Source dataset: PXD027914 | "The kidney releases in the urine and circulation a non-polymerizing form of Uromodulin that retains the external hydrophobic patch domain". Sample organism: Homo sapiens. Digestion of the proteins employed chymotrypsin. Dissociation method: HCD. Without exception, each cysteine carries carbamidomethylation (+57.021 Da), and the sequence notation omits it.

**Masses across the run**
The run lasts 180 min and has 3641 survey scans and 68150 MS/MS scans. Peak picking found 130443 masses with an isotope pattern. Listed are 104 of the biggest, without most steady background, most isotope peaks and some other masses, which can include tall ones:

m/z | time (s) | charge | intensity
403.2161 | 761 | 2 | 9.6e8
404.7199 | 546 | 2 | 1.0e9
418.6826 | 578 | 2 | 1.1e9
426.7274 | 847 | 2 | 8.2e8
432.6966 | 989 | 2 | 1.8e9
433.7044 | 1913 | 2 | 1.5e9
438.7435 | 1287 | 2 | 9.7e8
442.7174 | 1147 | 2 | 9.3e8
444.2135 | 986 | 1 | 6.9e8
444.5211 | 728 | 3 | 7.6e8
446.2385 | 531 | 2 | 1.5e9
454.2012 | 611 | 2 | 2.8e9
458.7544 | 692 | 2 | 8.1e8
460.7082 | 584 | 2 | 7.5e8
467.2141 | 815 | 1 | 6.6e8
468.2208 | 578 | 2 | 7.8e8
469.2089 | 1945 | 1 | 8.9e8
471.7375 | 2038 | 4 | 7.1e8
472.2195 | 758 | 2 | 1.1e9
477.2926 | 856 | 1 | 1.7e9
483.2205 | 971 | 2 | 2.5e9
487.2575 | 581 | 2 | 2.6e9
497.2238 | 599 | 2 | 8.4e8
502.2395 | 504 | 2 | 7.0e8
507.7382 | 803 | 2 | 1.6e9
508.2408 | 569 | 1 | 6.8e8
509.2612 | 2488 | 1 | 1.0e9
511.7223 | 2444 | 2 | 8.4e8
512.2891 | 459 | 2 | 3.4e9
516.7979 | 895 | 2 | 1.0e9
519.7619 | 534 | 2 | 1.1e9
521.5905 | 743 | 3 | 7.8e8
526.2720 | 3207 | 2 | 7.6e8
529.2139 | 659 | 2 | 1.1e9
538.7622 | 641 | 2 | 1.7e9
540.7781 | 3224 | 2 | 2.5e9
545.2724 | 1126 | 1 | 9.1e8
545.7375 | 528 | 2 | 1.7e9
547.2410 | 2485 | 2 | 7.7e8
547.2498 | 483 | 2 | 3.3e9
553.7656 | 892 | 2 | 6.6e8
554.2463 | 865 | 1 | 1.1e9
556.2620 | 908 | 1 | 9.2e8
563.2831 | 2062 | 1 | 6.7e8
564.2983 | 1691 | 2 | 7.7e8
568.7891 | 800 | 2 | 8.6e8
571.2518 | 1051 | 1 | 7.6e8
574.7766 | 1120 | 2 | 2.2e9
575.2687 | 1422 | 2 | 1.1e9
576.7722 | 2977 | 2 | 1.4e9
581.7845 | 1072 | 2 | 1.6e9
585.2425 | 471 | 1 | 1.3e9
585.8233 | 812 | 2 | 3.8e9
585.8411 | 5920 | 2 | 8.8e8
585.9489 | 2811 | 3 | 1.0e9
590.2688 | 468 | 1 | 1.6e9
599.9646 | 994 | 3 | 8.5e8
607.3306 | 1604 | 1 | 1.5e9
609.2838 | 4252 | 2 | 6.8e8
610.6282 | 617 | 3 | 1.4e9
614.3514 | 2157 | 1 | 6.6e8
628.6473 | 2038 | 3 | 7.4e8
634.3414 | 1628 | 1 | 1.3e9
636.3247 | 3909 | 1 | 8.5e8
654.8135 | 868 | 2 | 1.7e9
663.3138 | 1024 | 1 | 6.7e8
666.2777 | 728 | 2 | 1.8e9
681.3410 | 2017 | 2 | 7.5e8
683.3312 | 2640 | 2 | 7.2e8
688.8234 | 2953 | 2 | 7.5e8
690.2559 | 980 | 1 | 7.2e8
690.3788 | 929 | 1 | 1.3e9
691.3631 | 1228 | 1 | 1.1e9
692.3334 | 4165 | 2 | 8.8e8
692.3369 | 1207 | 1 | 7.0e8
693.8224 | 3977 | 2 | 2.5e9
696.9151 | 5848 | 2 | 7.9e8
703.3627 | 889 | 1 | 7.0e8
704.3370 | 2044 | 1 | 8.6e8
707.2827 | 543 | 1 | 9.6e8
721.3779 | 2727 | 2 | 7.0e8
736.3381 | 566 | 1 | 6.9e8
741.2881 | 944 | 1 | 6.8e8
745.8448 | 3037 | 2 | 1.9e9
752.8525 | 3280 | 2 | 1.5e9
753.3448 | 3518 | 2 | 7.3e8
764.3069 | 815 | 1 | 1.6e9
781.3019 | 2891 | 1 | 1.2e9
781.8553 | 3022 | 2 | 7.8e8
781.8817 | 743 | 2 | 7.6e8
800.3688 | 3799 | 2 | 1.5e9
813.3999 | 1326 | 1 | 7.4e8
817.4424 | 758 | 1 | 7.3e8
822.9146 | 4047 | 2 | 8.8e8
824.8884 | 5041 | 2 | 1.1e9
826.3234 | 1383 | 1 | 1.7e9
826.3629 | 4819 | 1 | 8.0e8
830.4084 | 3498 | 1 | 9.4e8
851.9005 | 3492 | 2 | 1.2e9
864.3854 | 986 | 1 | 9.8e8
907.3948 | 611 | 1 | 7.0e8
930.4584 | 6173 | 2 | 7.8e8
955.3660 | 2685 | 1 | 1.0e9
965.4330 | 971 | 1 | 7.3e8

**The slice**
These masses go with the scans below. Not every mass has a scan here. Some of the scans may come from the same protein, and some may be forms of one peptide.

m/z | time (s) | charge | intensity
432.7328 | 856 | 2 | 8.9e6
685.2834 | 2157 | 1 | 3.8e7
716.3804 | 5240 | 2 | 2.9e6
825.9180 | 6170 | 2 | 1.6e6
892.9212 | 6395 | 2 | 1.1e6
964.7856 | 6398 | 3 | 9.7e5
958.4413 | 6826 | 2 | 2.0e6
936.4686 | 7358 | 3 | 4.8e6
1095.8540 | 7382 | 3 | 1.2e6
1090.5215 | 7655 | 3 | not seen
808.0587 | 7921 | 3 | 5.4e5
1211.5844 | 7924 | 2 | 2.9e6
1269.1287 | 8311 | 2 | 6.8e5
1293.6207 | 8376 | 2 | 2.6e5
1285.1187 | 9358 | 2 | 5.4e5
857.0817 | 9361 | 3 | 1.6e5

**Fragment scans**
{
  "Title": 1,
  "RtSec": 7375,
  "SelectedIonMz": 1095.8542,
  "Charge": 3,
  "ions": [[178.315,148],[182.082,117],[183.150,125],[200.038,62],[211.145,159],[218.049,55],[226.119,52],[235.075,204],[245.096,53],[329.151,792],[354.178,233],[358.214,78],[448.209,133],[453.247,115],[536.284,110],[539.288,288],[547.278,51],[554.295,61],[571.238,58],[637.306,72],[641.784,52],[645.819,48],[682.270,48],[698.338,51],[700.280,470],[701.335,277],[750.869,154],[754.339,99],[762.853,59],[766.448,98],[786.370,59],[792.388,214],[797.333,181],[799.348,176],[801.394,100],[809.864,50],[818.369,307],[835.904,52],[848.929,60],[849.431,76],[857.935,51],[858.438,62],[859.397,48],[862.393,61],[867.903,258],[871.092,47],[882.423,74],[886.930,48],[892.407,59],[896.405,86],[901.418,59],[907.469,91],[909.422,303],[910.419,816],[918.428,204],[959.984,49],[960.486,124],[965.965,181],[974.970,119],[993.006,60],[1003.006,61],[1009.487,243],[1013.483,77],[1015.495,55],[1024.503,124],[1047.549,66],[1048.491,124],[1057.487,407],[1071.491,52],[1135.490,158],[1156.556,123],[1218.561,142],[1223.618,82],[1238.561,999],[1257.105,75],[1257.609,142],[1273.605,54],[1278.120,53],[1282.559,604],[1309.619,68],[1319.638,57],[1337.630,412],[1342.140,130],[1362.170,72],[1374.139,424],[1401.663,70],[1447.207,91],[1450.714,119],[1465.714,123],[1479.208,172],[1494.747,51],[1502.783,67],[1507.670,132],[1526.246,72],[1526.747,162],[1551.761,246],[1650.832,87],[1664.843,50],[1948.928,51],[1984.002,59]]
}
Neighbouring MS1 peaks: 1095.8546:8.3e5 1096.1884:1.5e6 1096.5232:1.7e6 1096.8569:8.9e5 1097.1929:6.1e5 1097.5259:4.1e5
Rank 1: SM[Oxidation]PM[Oxidation]GGRIGSEFPGAQVTIVPDKDDEPIFY (highly likely)
Protein: FRAS1-related extracellular matrix protein 2 (FREM2, Q5SZK8)
Ions assigned: 182.082: y1, 329.151: y2, 539.288: y4, 1238.561: y10, 1337.630: y11, 1450.714: y12, 1551.761: y13, 1650.832: y14, 1526.246: y28²⁺, 235.075: b2, 862.393: b8, 1135.490: b11, 1282.559: b12, 641.784: b12²⁺, 1507.670: b15, 754.339: b15²⁺, 818.369: b16²⁺, 867.903: b17²⁺, 918.428: b18²⁺, 1948.928: b19, 974.970: b19²⁺, 1024.503: b20²⁺, 1309.619: b25²⁺, 1374.139: b26²⁺, 1479.208: b28²⁺, 1071.491: b11-CH4SO, 1218.561: b12-CH4SO, 859.397: b17-NH3²⁺, 909.422: b18-H2O²⁺, 965.965: b19-H2O²⁺, 1984.002: b20-CH4SO, 1015.495: b20-H2O²⁺, 183.150: int. PI-CO, 211.145: int. PI, 226.119: int. PGA, 245.096: int. M[Oxidation]P, 354.178: int. PGAQ, 358.214: int. PIF, 453.247: int. PGAQV, 554.295: int. PGAQVT, 571.238: int. PDKDD, 700.280: int. PDKDDE, 1526.747: y28²⁺ 13C

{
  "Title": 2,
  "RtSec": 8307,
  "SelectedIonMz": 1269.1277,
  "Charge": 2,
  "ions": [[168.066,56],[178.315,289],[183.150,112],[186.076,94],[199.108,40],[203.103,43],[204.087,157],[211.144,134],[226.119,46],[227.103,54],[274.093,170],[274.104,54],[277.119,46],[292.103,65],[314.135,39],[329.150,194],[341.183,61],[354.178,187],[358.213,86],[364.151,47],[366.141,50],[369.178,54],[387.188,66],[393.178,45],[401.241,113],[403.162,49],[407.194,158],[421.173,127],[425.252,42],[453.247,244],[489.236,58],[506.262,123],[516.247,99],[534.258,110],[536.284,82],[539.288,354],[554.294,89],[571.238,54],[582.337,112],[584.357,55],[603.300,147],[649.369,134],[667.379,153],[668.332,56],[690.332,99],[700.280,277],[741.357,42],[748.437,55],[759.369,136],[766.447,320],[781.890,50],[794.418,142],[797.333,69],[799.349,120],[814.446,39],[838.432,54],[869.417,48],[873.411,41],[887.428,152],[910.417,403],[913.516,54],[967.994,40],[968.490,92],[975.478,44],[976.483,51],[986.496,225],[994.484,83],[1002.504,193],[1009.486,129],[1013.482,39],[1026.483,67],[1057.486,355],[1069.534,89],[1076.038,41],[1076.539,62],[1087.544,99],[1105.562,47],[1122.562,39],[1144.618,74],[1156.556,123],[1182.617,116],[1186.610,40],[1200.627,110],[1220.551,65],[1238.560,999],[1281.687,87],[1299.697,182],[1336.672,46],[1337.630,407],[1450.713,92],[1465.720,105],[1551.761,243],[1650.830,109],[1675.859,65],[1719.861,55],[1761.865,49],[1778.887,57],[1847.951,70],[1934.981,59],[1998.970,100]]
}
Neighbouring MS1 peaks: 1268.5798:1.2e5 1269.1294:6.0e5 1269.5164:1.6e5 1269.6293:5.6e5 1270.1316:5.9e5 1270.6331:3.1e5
Against scan 1, the neutral mass is about 748.30 Da lighter. Recurring here: that scan's y2, y4, y10, y11, y12, y13 and y14. Shifted by that mass: scan 1's b11 to 387.188 (b4 here), b12 to 534.258 (b5 here), b15 to 759.369 (b8 here), b19 to 1200.627 (b12 here).
Rank 1: IGSEFPGAQVTIVPDKDDEPIFY (almost certain)
Protein: FRAS1-related extracellular matrix protein 2 (FREM2, Q5SZK8)
Ions assigned: 329.150: y2, 539.288: y4, 668.332: y5, 1026.483: y8, 1238.560: y10, 1337.630: y11, 1450.713: y12, 1551.761: y13, 1650.830: y14, 1778.887: y15, 1002.504: y18²⁺, 1076.038: y19²⁺, 387.188: b4, 534.258: b5, 759.369: b8, 887.428: b9, 986.496: b10, 1087.544: b11, 1200.627: b12, 1299.697: b13, 1998.970: b19, 1220.551: y10-H2O, 1761.865: y15-NH3, 369.178: b4-H2O, 516.247: b5-H2O, 741.357: b8-H2O, 869.417: b9-H2O, 968.490: b10-H2O, 1069.534: b11-H2O, 1182.617: b12-H2O, 1281.687: b13-H2O, 506.262: a5, 183.150: int. PI-CO, 199.108: int. EP-CO, 211.144: int. PI, 226.119: int. PGA, 227.103: int. EP, 274.104: int. GSE, 277.119: int. EF, 341.183: int. PDK, 354.178: int. PGAQ, 358.213: int. PIF, 364.151: int. SEF, 421.173: int. GSEF, 453.247: int. PGAQV, 554.294: int. PGAQVT, 571.238: int. PDKDD, 700.280: int. PDKDDE, 1076.539: y19²⁺ 13C

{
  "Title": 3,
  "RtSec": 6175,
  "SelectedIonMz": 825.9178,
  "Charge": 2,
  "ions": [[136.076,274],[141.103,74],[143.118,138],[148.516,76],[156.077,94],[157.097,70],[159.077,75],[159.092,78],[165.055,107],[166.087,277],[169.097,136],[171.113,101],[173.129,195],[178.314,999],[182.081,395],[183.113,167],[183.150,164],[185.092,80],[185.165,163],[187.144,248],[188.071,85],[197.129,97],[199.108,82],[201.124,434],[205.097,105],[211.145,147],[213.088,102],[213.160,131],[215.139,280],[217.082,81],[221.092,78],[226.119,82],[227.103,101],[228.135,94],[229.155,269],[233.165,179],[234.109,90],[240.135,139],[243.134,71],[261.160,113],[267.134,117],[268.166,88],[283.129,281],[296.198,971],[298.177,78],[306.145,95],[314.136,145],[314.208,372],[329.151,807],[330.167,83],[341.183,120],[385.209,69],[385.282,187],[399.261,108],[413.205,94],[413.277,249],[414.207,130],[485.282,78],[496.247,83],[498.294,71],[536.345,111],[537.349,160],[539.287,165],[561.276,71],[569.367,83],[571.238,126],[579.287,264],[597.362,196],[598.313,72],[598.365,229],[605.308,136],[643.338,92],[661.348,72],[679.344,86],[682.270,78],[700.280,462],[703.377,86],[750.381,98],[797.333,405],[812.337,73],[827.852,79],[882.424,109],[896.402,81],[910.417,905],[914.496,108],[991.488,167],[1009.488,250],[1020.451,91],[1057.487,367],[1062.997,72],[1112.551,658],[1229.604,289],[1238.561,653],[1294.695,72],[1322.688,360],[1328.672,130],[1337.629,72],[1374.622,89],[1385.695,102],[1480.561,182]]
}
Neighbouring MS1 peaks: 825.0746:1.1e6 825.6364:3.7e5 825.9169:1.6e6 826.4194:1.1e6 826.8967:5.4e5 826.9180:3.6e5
Relative to scan 2, the neutral mass is about 886.42 Da lighter. Shared peaks include that scan's y2, y4, y10 and y11. Shifted by that mass: that scan's b11 to 201.124 (b2 here), b12 to 314.208 (b3 here), b13 to 413.277 (b4 here), b19 to 1112.551 (b10 here).
Rank 1: VTIVPDKDDEPIFY (almost certain)
Protein: FRAS1-related extracellular matrix protein 2 (FREM2, Q5SZK8)
Ions assigned: 182.081: y1, 329.151: y2, 539.287: y4, 1238.561: y10, 1337.629: y11, 201.124: b2, 314.208: b3, 413.277: b4, 1112.551: b10, 605.308: b11²⁺, 1322.688: b12, 183.113: b2-H2O, 296.198: b3-H2O, 173.129: a2, 385.282: a4, 1294.695: a12, 341.183: int. PDK, 571.238: int. PDKDD, 700.280: int. PDKDDE, 136.076: imm(Y)

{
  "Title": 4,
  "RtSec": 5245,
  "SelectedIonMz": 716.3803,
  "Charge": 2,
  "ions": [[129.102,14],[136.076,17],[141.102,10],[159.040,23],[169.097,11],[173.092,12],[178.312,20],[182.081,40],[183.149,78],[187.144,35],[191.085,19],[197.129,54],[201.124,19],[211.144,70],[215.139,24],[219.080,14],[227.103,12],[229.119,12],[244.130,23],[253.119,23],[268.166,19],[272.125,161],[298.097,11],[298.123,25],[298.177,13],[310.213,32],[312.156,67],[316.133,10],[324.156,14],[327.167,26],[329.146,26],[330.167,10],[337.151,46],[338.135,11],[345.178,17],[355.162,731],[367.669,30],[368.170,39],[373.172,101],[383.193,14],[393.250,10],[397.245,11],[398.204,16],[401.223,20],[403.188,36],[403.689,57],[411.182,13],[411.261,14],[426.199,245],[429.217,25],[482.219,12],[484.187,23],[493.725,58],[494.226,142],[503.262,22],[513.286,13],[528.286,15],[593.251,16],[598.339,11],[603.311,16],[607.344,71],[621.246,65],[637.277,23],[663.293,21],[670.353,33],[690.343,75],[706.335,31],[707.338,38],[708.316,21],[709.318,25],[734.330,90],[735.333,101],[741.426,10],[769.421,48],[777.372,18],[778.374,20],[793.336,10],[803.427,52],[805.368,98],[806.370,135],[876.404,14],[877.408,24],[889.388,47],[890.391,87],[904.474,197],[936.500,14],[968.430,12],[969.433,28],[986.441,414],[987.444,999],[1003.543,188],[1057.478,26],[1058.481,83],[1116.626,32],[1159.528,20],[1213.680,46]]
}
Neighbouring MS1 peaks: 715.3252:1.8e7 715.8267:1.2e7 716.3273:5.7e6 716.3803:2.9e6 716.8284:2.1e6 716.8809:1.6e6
Rank 1: MSPIVTISREEGL (highly likely)
Protein: FRAS1-related extracellular matrix protein 2 (FREM2, Q5SZK8)
Ions assigned: 603.311: y5, 690.343: y6, 803.427: y7, 904.474: y8, 1003.543: y9, 1116.626: y10, 1213.680: y11, 607.344: y11²⁺, 219.080: b2, 316.133: b3, 429.217: b4, 528.286: b5, 598.339: y11-H2O²⁺, 298.123: b3-H2O, 191.085: a2, 401.223: a4

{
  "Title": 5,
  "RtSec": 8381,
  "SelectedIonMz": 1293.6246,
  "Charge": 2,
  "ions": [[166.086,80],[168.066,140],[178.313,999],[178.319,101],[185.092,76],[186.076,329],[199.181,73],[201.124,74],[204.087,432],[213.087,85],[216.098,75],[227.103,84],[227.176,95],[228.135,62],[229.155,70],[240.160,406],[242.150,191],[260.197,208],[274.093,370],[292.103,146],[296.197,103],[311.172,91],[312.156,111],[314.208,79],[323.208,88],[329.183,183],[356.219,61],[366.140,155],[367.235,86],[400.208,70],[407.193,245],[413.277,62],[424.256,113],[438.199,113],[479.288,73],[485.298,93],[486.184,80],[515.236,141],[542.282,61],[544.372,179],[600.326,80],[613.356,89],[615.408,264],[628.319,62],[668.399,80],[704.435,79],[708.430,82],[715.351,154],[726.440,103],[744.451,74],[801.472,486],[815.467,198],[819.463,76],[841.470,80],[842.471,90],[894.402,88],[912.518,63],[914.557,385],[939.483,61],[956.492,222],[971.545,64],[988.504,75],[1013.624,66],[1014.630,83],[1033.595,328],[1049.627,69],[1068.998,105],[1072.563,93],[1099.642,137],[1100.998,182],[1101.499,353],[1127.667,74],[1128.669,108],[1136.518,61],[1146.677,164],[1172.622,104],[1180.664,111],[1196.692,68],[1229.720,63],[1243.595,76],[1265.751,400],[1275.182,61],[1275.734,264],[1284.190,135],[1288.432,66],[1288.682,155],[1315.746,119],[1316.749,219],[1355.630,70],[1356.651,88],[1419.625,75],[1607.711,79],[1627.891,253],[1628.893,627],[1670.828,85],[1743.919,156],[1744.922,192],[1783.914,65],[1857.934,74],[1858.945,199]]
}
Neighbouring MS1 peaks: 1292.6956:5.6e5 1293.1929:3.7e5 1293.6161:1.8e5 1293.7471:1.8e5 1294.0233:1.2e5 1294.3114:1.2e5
Rank 1: LISAPAGPDGVTSPM[Oxidation]REVDFDTFF with an M+1 precursor (more likely than not)
Protein: FRAS1-related extracellular matrix protein 2 (FREM2, Q5SZK8), if the peptide is right
Ions assigned: 166.086: y1, 1419.625: y11, 1607.711: y13, 1100.998: y20²⁺, 1136.518: y21²⁺, 227.176: b2, 314.208: b3, 1355.630: y11-CH4SO, 1068.998: y20-CH4SO²⁺, 296.197: b3-H2O, 367.235: b4-H2O, 199.181: a2, 1101.499: y20²⁺ 13C

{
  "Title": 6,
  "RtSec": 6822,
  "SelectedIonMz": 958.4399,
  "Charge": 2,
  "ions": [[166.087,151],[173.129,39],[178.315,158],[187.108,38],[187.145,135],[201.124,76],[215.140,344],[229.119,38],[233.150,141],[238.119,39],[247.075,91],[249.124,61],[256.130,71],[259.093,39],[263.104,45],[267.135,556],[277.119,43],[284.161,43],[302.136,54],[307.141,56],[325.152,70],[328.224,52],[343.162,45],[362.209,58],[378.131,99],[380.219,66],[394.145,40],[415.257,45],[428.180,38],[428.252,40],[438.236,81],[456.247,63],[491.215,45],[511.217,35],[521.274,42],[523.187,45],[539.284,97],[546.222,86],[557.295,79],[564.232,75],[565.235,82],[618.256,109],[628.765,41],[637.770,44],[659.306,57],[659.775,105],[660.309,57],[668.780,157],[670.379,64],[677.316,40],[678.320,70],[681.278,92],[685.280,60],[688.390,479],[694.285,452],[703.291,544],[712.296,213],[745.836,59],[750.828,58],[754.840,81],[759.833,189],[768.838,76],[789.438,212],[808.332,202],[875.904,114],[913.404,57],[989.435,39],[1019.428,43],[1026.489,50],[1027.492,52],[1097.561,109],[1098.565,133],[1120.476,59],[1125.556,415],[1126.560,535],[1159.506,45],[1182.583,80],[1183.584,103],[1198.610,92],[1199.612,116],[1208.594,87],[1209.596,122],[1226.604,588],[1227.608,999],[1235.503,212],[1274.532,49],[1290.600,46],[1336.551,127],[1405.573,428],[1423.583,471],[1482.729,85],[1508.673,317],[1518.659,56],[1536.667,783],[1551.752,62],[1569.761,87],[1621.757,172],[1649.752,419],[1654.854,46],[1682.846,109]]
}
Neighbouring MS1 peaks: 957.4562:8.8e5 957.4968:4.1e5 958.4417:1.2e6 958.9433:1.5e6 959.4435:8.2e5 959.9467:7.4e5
Rank 1: MDFEERPNTDTSIITF (almost certain)
Protein: FRAS1-related extracellular matrix protein 2 (FREM2, Q5SZK8)
Ions assigned: 166.087: y1, 267.135: y2, 380.219: y3, 247.075: b2, 394.145: b3, 523.187: b4, 808.332: b6, 1019.428: b8, 1120.476: b9, 1235.503: b10, 618.256: b10²⁺, 1336.551: b11, 668.780: b11²⁺, 1423.583: b12, 712.296: b12²⁺, 1536.667: b13, 768.838: b13²⁺, 1649.752: b14, 875.904: b15²⁺, 249.124: y2-H2O, 362.209: y3-H2O, 659.775: b11-H2O²⁺, 1405.573: b12-H2O, 703.291: b12-H2O²⁺, 1518.659: b13-H2O, 759.833: b13-H2O²⁺, 1508.673: a13, 1621.757: a14, 328.224: int. IIT, 415.257: int. TSII, 428.180: int. PNTD

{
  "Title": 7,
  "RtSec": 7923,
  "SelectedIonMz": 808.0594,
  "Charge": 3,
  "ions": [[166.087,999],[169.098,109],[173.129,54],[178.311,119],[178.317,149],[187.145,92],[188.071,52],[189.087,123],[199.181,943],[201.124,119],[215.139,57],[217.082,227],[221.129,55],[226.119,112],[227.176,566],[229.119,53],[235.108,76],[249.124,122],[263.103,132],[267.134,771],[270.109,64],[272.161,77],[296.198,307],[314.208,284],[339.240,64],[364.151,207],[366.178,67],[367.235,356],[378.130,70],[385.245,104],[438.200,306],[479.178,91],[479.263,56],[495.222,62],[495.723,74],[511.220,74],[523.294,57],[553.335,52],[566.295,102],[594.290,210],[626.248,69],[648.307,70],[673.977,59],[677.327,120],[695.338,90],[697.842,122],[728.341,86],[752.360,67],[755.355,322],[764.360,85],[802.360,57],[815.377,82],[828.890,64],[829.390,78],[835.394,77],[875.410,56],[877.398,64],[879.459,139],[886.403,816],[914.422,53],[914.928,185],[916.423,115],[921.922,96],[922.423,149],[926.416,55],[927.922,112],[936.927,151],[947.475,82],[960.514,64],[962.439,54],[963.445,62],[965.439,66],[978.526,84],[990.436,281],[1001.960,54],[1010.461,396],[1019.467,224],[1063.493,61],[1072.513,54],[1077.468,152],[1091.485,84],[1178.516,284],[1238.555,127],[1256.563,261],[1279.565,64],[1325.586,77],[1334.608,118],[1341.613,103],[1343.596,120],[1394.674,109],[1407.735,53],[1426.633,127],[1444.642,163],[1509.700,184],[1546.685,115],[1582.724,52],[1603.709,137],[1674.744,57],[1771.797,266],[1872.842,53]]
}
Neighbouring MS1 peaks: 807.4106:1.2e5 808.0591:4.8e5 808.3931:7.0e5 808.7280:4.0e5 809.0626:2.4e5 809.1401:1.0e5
Rank 1: LISAPAGPDGVTSPMREVDFDTF (almost certain)
Protein: FRAS1-related extracellular matrix protein 2 (FREM2, Q5SZK8)
Ions assigned: 166.087: y1, 267.134: y2, 1256.563: y10, 1343.596: y11, 1444.642: y12, 1019.467: y19²⁺, 227.176: b2, 314.208: b3, 385.245: b4, 553.335: b6, 879.459: b10, 978.526: b11, 947.475: b19²⁺, 249.124: y2-H2O, 364.151: y3-H2O, 511.220: y4-H2O, 626.248: y5-H2O, 1010.461: y8-H2O, 1238.555: y10-H2O, 1325.586: y11-H2O, 1426.633: y12-H2O, 1582.724: y14-H2O, 926.416: y17-H2O²⁺, 296.198: b3-H2O, 367.235: b4-H2O, 960.514: b11-H2O, 199.181: a2, 169.098: int. AP, 173.129: int. IS-CO, 189.087: int. TS, 201.124: int. IS, 217.082: int. DT, 226.119: int. PAG, 229.119: int. EV, 235.108: int. DF-CO, 263.103: int. DF, 270.109: int. GPD, 272.161: int. ISA, 378.130: int. DFD, 438.200: int. PAGPD, 479.178: int. DFDT, 495.222: int. PAGPDG, 728.341: int. PMREVD

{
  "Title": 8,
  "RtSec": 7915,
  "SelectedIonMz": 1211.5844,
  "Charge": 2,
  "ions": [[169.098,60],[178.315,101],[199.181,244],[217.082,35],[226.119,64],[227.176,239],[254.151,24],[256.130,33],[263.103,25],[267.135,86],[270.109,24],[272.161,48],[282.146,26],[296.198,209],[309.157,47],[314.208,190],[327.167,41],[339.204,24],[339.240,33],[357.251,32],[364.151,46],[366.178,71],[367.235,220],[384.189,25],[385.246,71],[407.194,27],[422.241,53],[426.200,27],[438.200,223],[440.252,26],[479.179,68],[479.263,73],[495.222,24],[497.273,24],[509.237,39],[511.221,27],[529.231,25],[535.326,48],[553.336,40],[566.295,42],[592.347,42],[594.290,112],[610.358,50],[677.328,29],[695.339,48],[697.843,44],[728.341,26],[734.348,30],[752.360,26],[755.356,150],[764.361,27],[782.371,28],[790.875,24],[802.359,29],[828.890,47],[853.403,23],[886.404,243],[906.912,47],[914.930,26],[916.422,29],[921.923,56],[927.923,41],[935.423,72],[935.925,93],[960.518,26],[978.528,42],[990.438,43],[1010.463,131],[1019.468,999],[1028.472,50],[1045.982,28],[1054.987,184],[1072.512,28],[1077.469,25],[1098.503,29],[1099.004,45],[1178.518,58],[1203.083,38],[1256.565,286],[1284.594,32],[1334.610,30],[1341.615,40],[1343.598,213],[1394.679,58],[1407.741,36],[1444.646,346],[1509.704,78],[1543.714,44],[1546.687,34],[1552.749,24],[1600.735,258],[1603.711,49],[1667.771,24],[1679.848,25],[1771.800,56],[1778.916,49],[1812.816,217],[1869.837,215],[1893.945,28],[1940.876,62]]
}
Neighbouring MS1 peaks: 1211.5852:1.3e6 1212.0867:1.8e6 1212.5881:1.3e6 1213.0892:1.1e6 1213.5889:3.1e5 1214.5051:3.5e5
Same neutral mass as scan 7, at another charge and at about the same time. Shared peaks include scan 7's b4, b6, b11, y2, y10, y11, y12 and y19²⁺.
Rank 1: LISAPAGPDGVTSPMREVDFDTF (almost certain)
Protein: FRAS1-related extracellular matrix protein 2 (FREM2, Q5SZK8)
Ions assigned: 267.135: y2, 529.231: y4, 1028.472: y8, 1256.565: y10, 1343.598: y11, 1444.646: y12, 1543.714: y13, 1600.735: y14, 1812.816: y16, 906.912: y16²⁺, 1869.837: y17, 935.423: y17²⁺, 1940.876: y18, 1019.468: y19²⁺, 1054.987: y20²⁺, 1098.503: y21²⁺, 227.176: b2, 314.208: b3, 385.246: b4, 553.336: b6, 610.358: b7, 978.528: b11, 1679.848: b17, 1778.916: b18, 1893.945: b19, 364.151: y3-H2O, 511.221: y4-H2O, 1010.463: y8-H2O, 1045.982: y20-H2O²⁺, 296.198: b3-H2O, 367.235: b4-H2O, 535.326: b6-H2O, 592.347: b7-H2O, 960.518: b11-H2O, 199.181: a2, 357.251: a4, 1203.083: prec-NH3²⁺, 169.098: int. AP, 217.082: int. DT, 226.119: int. PAG, 254.151: int. ISA-H2O, 256.130: int. SAP, 263.103: int. DF, 270.109: int. GPD, 272.161: int. ISA, 327.167: int. SAPA, 438.200: int. PAGPD, 479.179: int. DFDT, 495.222: int. PAGPDG, 728.341: int. PMREVD, 935.925: y17²⁺ 13C, 1099.004: y21²⁺ 13C

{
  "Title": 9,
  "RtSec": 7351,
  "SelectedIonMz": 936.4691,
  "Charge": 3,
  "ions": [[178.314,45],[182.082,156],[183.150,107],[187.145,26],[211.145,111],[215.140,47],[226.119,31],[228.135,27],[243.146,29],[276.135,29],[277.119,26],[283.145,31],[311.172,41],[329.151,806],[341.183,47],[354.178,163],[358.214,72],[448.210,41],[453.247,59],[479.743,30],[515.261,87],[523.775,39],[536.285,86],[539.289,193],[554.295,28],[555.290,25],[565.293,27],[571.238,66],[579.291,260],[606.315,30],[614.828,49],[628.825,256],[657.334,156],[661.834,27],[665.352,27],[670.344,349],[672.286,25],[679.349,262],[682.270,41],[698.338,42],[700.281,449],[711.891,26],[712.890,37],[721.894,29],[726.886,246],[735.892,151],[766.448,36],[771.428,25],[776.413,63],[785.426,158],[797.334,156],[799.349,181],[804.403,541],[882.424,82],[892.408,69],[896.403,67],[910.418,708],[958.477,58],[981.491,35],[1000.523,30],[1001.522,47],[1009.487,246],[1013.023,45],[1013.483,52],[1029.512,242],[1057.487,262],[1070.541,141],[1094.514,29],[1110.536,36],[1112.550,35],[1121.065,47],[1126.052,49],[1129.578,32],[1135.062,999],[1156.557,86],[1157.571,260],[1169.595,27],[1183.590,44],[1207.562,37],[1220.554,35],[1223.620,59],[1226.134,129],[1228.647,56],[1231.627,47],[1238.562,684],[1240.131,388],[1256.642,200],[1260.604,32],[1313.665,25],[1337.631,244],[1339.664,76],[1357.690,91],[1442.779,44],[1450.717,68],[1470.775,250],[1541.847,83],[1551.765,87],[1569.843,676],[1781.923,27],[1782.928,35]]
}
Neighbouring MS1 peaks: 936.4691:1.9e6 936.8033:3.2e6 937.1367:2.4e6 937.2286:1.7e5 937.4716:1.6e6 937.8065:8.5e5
Compared with scan 2, this peptide measures about 270.14 Da heavier. Recurring here: scan 2's y2, y4, y10, y11, y12 and y13. Moved by the same mass: scan 2's b4 to 657.334 (b7 here), b5 to 804.403 (b8 here), b8 to 1029.512 (b11 here), b9 to 1157.571 (b12 here), b10 to 1256.642 (b13 here).
Rank 1: GGRIGSEFPGAQVTIVPDKDDEPIFY (almost certain)
Protein: FRAS1-related extracellular matrix protein 2 (FREM2, Q5SZK8)
Ions assigned: 182.082: y1, 329.151: y2, 539.289: y4, 1238.562: y10, 1337.631: y11, 1450.717: y12, 1551.765: y13, 657.334: b7, 804.403: b8, 958.477: b10, 479.743: b10²⁺, 1029.512: b11, 515.261: b11²⁺, 1157.571: b12, 579.291: b12²⁺, 1256.642: b13, 628.825: b13²⁺, 1357.690: b14, 679.349: b14²⁺, 1470.775: b15, 735.892: b15²⁺, 1569.843: b16, 785.426: b16²⁺, 1781.923: b18, 1013.023: b20²⁺, 1070.541: b21²⁺, 1135.062: b22²⁺, 1183.590: b23²⁺, 1240.131: b24²⁺, 1313.665: b25²⁺, 1220.554: y10-H2O, 670.344: b14-H2O²⁺, 726.886: b15-H2O²⁺, 776.413: b16-H2O²⁺, 1126.052: b22-H2O²⁺, 1231.627: b24-NH3²⁺, 1001.522: a11, 1129.578: a12, 1228.647: a13, 1442.779: a15, 1541.847: a16, 183.150: int. PI-CO, 187.145: int. TI-CO, 211.145: int. PI, 215.140: int. TI, 226.119: int. PGA, 228.135: int. QV, 277.119: int. EF, 341.183: int. PDK, 354.178: int. PGAQ, 358.214: int. PIF, 453.247: int. PGAQV, 554.295: int. PGAQVT, 571.238: int. PDKDD, 700.281: int. PDKDDE, 1782.928: b18 13C

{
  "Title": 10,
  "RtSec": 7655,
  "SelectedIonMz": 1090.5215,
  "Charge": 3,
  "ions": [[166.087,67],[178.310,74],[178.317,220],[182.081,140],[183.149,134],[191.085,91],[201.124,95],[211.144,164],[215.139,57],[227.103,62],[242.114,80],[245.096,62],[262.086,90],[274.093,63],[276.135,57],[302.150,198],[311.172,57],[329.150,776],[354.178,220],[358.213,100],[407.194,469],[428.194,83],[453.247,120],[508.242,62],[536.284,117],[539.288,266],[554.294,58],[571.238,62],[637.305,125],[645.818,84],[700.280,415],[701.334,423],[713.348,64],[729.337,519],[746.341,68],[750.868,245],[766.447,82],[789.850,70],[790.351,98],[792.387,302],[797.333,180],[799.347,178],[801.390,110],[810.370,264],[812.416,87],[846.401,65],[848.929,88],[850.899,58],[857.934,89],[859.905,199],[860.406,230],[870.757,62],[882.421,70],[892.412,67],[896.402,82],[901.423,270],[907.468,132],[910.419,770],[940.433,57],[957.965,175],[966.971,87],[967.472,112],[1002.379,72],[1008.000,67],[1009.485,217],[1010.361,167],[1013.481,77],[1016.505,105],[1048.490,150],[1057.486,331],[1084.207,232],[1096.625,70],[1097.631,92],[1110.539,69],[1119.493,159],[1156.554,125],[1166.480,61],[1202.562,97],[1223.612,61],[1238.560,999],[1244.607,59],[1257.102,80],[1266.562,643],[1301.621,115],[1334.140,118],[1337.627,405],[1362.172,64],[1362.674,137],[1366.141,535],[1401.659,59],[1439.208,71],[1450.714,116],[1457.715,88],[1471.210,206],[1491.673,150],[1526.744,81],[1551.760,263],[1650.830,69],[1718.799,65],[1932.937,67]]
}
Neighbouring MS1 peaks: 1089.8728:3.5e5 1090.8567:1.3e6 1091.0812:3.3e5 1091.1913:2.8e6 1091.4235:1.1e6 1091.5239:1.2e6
Relative to scan 1, this peptide measures about 16.00 Da lighter. The peaks in common include that scan's y1, y2, y4, y10, y11, y12, y13 and y14. Moved by the same mass, divided by the ion's charge: that scan's b8 to 846.401, b11 to 1119.493, b12 to 1266.562, b15 to 1491.673, b15²⁺ to 746.341.
Rank 1: SMPM[Oxidation]GGRIGSEFPGAQVTIVPDKDDEPIFY (about even); or SM[Oxidation]PMGGRIGSEFPGAQVTIVPDKDDEPIFY (less likely)
The doubt is over which residue is modified.
Protein: FRAS1-related extracellular matrix protein 2 (FREM2, Q5SZK8)
Ions assigned, taking the likeliest candidate: 182.081: y1, 329.150: y2, 539.288: y4, 1238.560: y10, 1337.627: y11, 1450.714: y12, 1551.760: y13, 1650.830: y14, 846.401: b8, 1119.493: b11, 1266.562: b12, 1491.673: b15, 746.341: b15²⁺, 810.370: b16²⁺, 1718.799: b17, 859.905: b17²⁺, 1932.937: b19, 966.971: b19²⁺, 1016.505: b20²⁺, 1301.621: b25²⁺, 1366.141: b26²⁺, 1471.210: b28²⁺, 1202.562: b12-CH4SO, 850.899: b17-H2O²⁺, 901.423: b18-H2O²⁺, 957.965: b19-H2O²⁺, 1008.000: b20-NH3²⁺, 191.085: a2, 183.149: int. PI-CO, 201.124: int. VT, 211.144: int. PI, 215.139: int. TI, 227.103: int. EP, 245.096: int. PM[Oxidation], 262.086: int. M[Oxidation]GG, 302.150: int. FPG, 354.178: int. PGAQ, 358.213: int. PIF, 453.247: int. PGAQV, 554.294: int. PGAQVT, 571.238: int. PDKDD, 700.280: int. PDKDDE, 860.406: b17²⁺ 13C, 967.472: b19²⁺ 13C

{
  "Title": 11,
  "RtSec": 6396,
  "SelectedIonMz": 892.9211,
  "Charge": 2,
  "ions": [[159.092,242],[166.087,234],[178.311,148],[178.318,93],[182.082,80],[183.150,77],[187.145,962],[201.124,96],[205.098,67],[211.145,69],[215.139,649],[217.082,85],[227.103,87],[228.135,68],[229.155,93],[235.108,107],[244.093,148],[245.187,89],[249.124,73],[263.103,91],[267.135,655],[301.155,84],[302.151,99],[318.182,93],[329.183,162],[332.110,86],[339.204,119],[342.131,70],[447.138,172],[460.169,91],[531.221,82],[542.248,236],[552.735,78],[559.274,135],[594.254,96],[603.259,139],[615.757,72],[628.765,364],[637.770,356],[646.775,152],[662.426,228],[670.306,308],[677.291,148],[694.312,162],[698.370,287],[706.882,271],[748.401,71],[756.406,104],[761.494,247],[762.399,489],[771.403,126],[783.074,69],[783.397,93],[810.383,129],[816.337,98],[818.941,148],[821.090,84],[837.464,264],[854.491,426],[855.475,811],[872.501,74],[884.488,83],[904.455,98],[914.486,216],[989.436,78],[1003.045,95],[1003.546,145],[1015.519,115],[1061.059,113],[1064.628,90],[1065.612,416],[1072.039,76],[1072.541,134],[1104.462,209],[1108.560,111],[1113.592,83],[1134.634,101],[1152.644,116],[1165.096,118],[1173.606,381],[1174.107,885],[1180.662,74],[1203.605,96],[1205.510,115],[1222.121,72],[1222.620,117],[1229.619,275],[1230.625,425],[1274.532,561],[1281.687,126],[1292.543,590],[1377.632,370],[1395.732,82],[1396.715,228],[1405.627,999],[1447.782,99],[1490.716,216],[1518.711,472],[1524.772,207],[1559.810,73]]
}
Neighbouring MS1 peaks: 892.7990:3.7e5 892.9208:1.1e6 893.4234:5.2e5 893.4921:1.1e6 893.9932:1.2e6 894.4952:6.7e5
Against scan 6, the neutral mass is about 131.04 Da lighter. The peaks in common include that scan's y1 and y2. Shifted by that mass, divided by the ion's charge: that scan's b3 to 263.103 (b2 here), b6 to 677.291 (b5 here), b9 to 989.436 (b8 here), b10 to 1104.462 (b9 here), b10²⁺ to 552.735 (b9²⁺ here).
Rank 1: DFEERPNTDTSIITF (almost certain)
Protein: FRAS1-related extracellular matrix protein 2 (FREM2, Q5SZK8)
Ions assigned: 166.087: y1, 267.135: y2, 1108.560: y10, 263.103: b2, 677.291: b5, 989.436: b8, 1104.462: b9, 552.735: b9²⁺, 1205.510: b10, 603.259: b10²⁺, 1292.543: b11, 646.775: b11²⁺, 1405.627: b12, 1518.711: b13, 810.383: b14²⁺, 249.124: y2-H2O, 594.254: b10-H2O²⁺, 1274.532: b11-H2O, 637.770: b11-H2O²⁺, 694.312: b12-H2O²⁺, 235.108: a2, 1377.632: a12, 1490.716: a13

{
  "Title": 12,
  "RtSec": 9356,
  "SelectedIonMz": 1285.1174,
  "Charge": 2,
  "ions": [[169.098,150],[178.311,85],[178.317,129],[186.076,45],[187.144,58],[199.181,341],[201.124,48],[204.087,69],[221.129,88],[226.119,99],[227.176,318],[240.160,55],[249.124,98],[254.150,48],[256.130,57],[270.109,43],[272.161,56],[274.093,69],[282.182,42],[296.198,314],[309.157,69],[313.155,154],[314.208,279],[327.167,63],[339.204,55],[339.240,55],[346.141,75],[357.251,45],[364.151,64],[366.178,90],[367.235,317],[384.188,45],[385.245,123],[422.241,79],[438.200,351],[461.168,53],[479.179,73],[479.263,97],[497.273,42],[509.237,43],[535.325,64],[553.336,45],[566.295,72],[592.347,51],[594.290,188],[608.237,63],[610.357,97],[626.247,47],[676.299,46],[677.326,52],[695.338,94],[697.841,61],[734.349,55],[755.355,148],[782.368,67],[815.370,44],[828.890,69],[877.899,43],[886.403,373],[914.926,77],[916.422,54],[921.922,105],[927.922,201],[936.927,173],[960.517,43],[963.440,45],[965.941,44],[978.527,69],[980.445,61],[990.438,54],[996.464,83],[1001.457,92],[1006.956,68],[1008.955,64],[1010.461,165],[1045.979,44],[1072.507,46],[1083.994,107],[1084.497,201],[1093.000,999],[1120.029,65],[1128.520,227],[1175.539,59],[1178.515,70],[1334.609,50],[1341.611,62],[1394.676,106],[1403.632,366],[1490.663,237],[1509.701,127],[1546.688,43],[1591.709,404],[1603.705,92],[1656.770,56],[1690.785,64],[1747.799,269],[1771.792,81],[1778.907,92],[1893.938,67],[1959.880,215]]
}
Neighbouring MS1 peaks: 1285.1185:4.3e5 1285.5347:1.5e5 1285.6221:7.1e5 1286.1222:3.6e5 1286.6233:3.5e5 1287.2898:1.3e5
Against scan 7, this peptide measures about 147.06 Da heavier. The peaks in common include scan 7's b2, b3, b4, b6 and b11. Moved by the same mass, divided by the ion's charge: scan 7's y1 to 313.155 (y2 here), y10 to 1403.632 (y11 here), y11 to 1490.663 (y12 here), y12 to 1591.709 (y13 here), y19²⁺ to 1093.000 (y20²⁺ here).
Rank 1: LISAPAGPDGVTSPMREVDFDTFF (almost certain)
Protein: FRAS1-related extracellular matrix protein 2 (FREM2, Q5SZK8)
Ions assigned: 313.155: y2, 676.299: y5, 1175.539: y9, 1403.632: y11, 1490.663: y12, 1591.709: y13, 1690.785: y14, 1747.799: y15, 1959.880: y17, 980.445: y17²⁺, 1008.955: y18²⁺, 1093.000: y20²⁺, 1128.520: y21²⁺, 227.176: b2, 314.208: b3, 385.245: b4, 553.336: b6, 610.357: b7, 978.527: b11, 1778.907: b18, 1893.938: b19, 1083.994: y20-H2O²⁺, 1084.497: y20-NH3²⁺, 296.198: b3-H2O, 367.235: b4-H2O, 535.325: b6-H2O, 592.347: b7-H2O, 960.517: b11-H2O, 199.181: a2, 357.251: a4, 169.098: int. AP, 201.124: int. IS, 221.129: int. TF-CO, 226.119: int. PAG, 249.124: int. TF, 254.150: int. ISA-H2O, 256.130: int. SAP, 270.109: int. GPD, 272.161: int. ISA, 327.167: int. SAPA, 346.141: int. FDT-H2O, 364.151: int. FDT, 438.200: int. PAGPD, 479.179: int. DFDT

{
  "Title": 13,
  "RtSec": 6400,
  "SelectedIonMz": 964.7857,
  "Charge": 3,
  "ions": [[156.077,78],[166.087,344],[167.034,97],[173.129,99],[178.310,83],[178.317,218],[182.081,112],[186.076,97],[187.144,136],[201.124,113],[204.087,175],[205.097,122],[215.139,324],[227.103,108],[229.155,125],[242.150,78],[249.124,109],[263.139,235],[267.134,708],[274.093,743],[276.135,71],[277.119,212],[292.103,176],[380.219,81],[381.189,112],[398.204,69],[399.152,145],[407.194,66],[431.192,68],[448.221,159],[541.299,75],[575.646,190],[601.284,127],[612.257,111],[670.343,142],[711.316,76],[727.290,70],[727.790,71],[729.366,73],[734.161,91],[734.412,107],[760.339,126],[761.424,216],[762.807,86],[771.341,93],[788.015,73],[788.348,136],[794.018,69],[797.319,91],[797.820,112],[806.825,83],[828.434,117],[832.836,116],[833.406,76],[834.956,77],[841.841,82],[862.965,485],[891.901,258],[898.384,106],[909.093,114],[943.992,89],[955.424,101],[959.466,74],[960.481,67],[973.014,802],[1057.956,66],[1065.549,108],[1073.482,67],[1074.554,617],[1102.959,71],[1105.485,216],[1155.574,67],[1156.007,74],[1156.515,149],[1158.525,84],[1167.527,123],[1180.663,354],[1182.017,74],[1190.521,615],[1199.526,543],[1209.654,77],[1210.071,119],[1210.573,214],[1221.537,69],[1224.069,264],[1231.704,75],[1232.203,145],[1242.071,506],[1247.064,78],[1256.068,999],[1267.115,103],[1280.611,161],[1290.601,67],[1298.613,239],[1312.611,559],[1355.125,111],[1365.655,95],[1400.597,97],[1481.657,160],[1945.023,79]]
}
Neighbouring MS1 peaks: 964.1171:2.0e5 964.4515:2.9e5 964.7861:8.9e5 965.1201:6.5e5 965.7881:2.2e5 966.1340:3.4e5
Rank 1: TRQGSAQVMM[Oxidation]DFEERPNTDTSIITF with an M+2 precursor (more likely than not); or TRQGSAQVM[Oxidation]MDFEERPNTDTSIITF with an M+2 precursor (less likely)
The doubt is over which residue is modified.
Protein: FRAS1-related extracellular matrix protein 2 (FREM2, Q5SZK8)
Ions assigned, taking the likeliest candidate: 166.087: y1, 267.134: y2, 380.219: y3, 729.366: b7, 828.434: b8, 959.466: b9, 1221.537: b11, 891.901: b15²⁺, 1105.485: b19²⁺, 1156.007: b20²⁺, 1199.526: b21²⁺, 1256.068: b22²⁺, 1312.611: b23²⁺, 249.124: y2-H2O, 1190.521: b21-H2O²⁺, 1247.064: b22-H2O²⁺, 1156.515: b20²⁺ 13C

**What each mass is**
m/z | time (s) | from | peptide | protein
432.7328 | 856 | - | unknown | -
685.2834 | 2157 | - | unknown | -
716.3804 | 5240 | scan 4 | MSPIVTISREEGL | FREM2
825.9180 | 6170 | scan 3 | VTIVPDKDDEPIFY | FREM2
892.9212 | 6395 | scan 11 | DFEERPNTDTSIITF | FREM2
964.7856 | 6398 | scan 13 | TRQGSAQVMM[Oxidation]DFEERPNTDTSIITF with an M+2 precursor (site uncertain) | FREM2
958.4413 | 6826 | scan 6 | MDFEERPNTDTSIITF | FREM2
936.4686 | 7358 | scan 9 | GGRIGSEFPGAQVTIVPDKDDEPIFY | FREM2
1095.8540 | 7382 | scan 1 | SM[Oxidation]PM[Oxidation]GGRIGSEFPGAQVTIVPDKDDEPIFY | FREM2
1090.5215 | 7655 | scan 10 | SMPM[Oxidation]GGRIGSEFPGAQVTIVPDKDDEPIFY (site uncertain) | FREM2
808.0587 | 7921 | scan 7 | LISAPAGPDGVTSPMREVDFDTF | FREM2
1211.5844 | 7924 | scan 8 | LISAPAGPDGVTSPMREVDFDTF | FREM2
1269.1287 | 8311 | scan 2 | IGSEFPGAQVTIVPDKDDEPIFY | FREM2
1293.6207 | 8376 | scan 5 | LISAPAGPDGVTSPM[Oxidation]REVDFDTFF with an M+1 precursor (uncertain) | FREM2, if the peptide is right
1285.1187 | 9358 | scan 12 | LISAPAGPDGVTSPMREVDFDTFF | FREM2
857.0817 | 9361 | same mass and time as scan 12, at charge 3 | LISAPAGPDGVTSPMREVDFDTFF | FREM2

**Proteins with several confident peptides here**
- Scans 1, 2, 3, 4, 6, 7, 8, 9, 10, 11, 12 and 13: 10 peptides of FRAS1-related extracellular matrix protein 2 (FREM2, Q5SZK8). These scans cover residues 1982-2011, 2166-2190, 2436-2459 and 2496-2508 of its 3169 residues. Scan 5 may belong here too.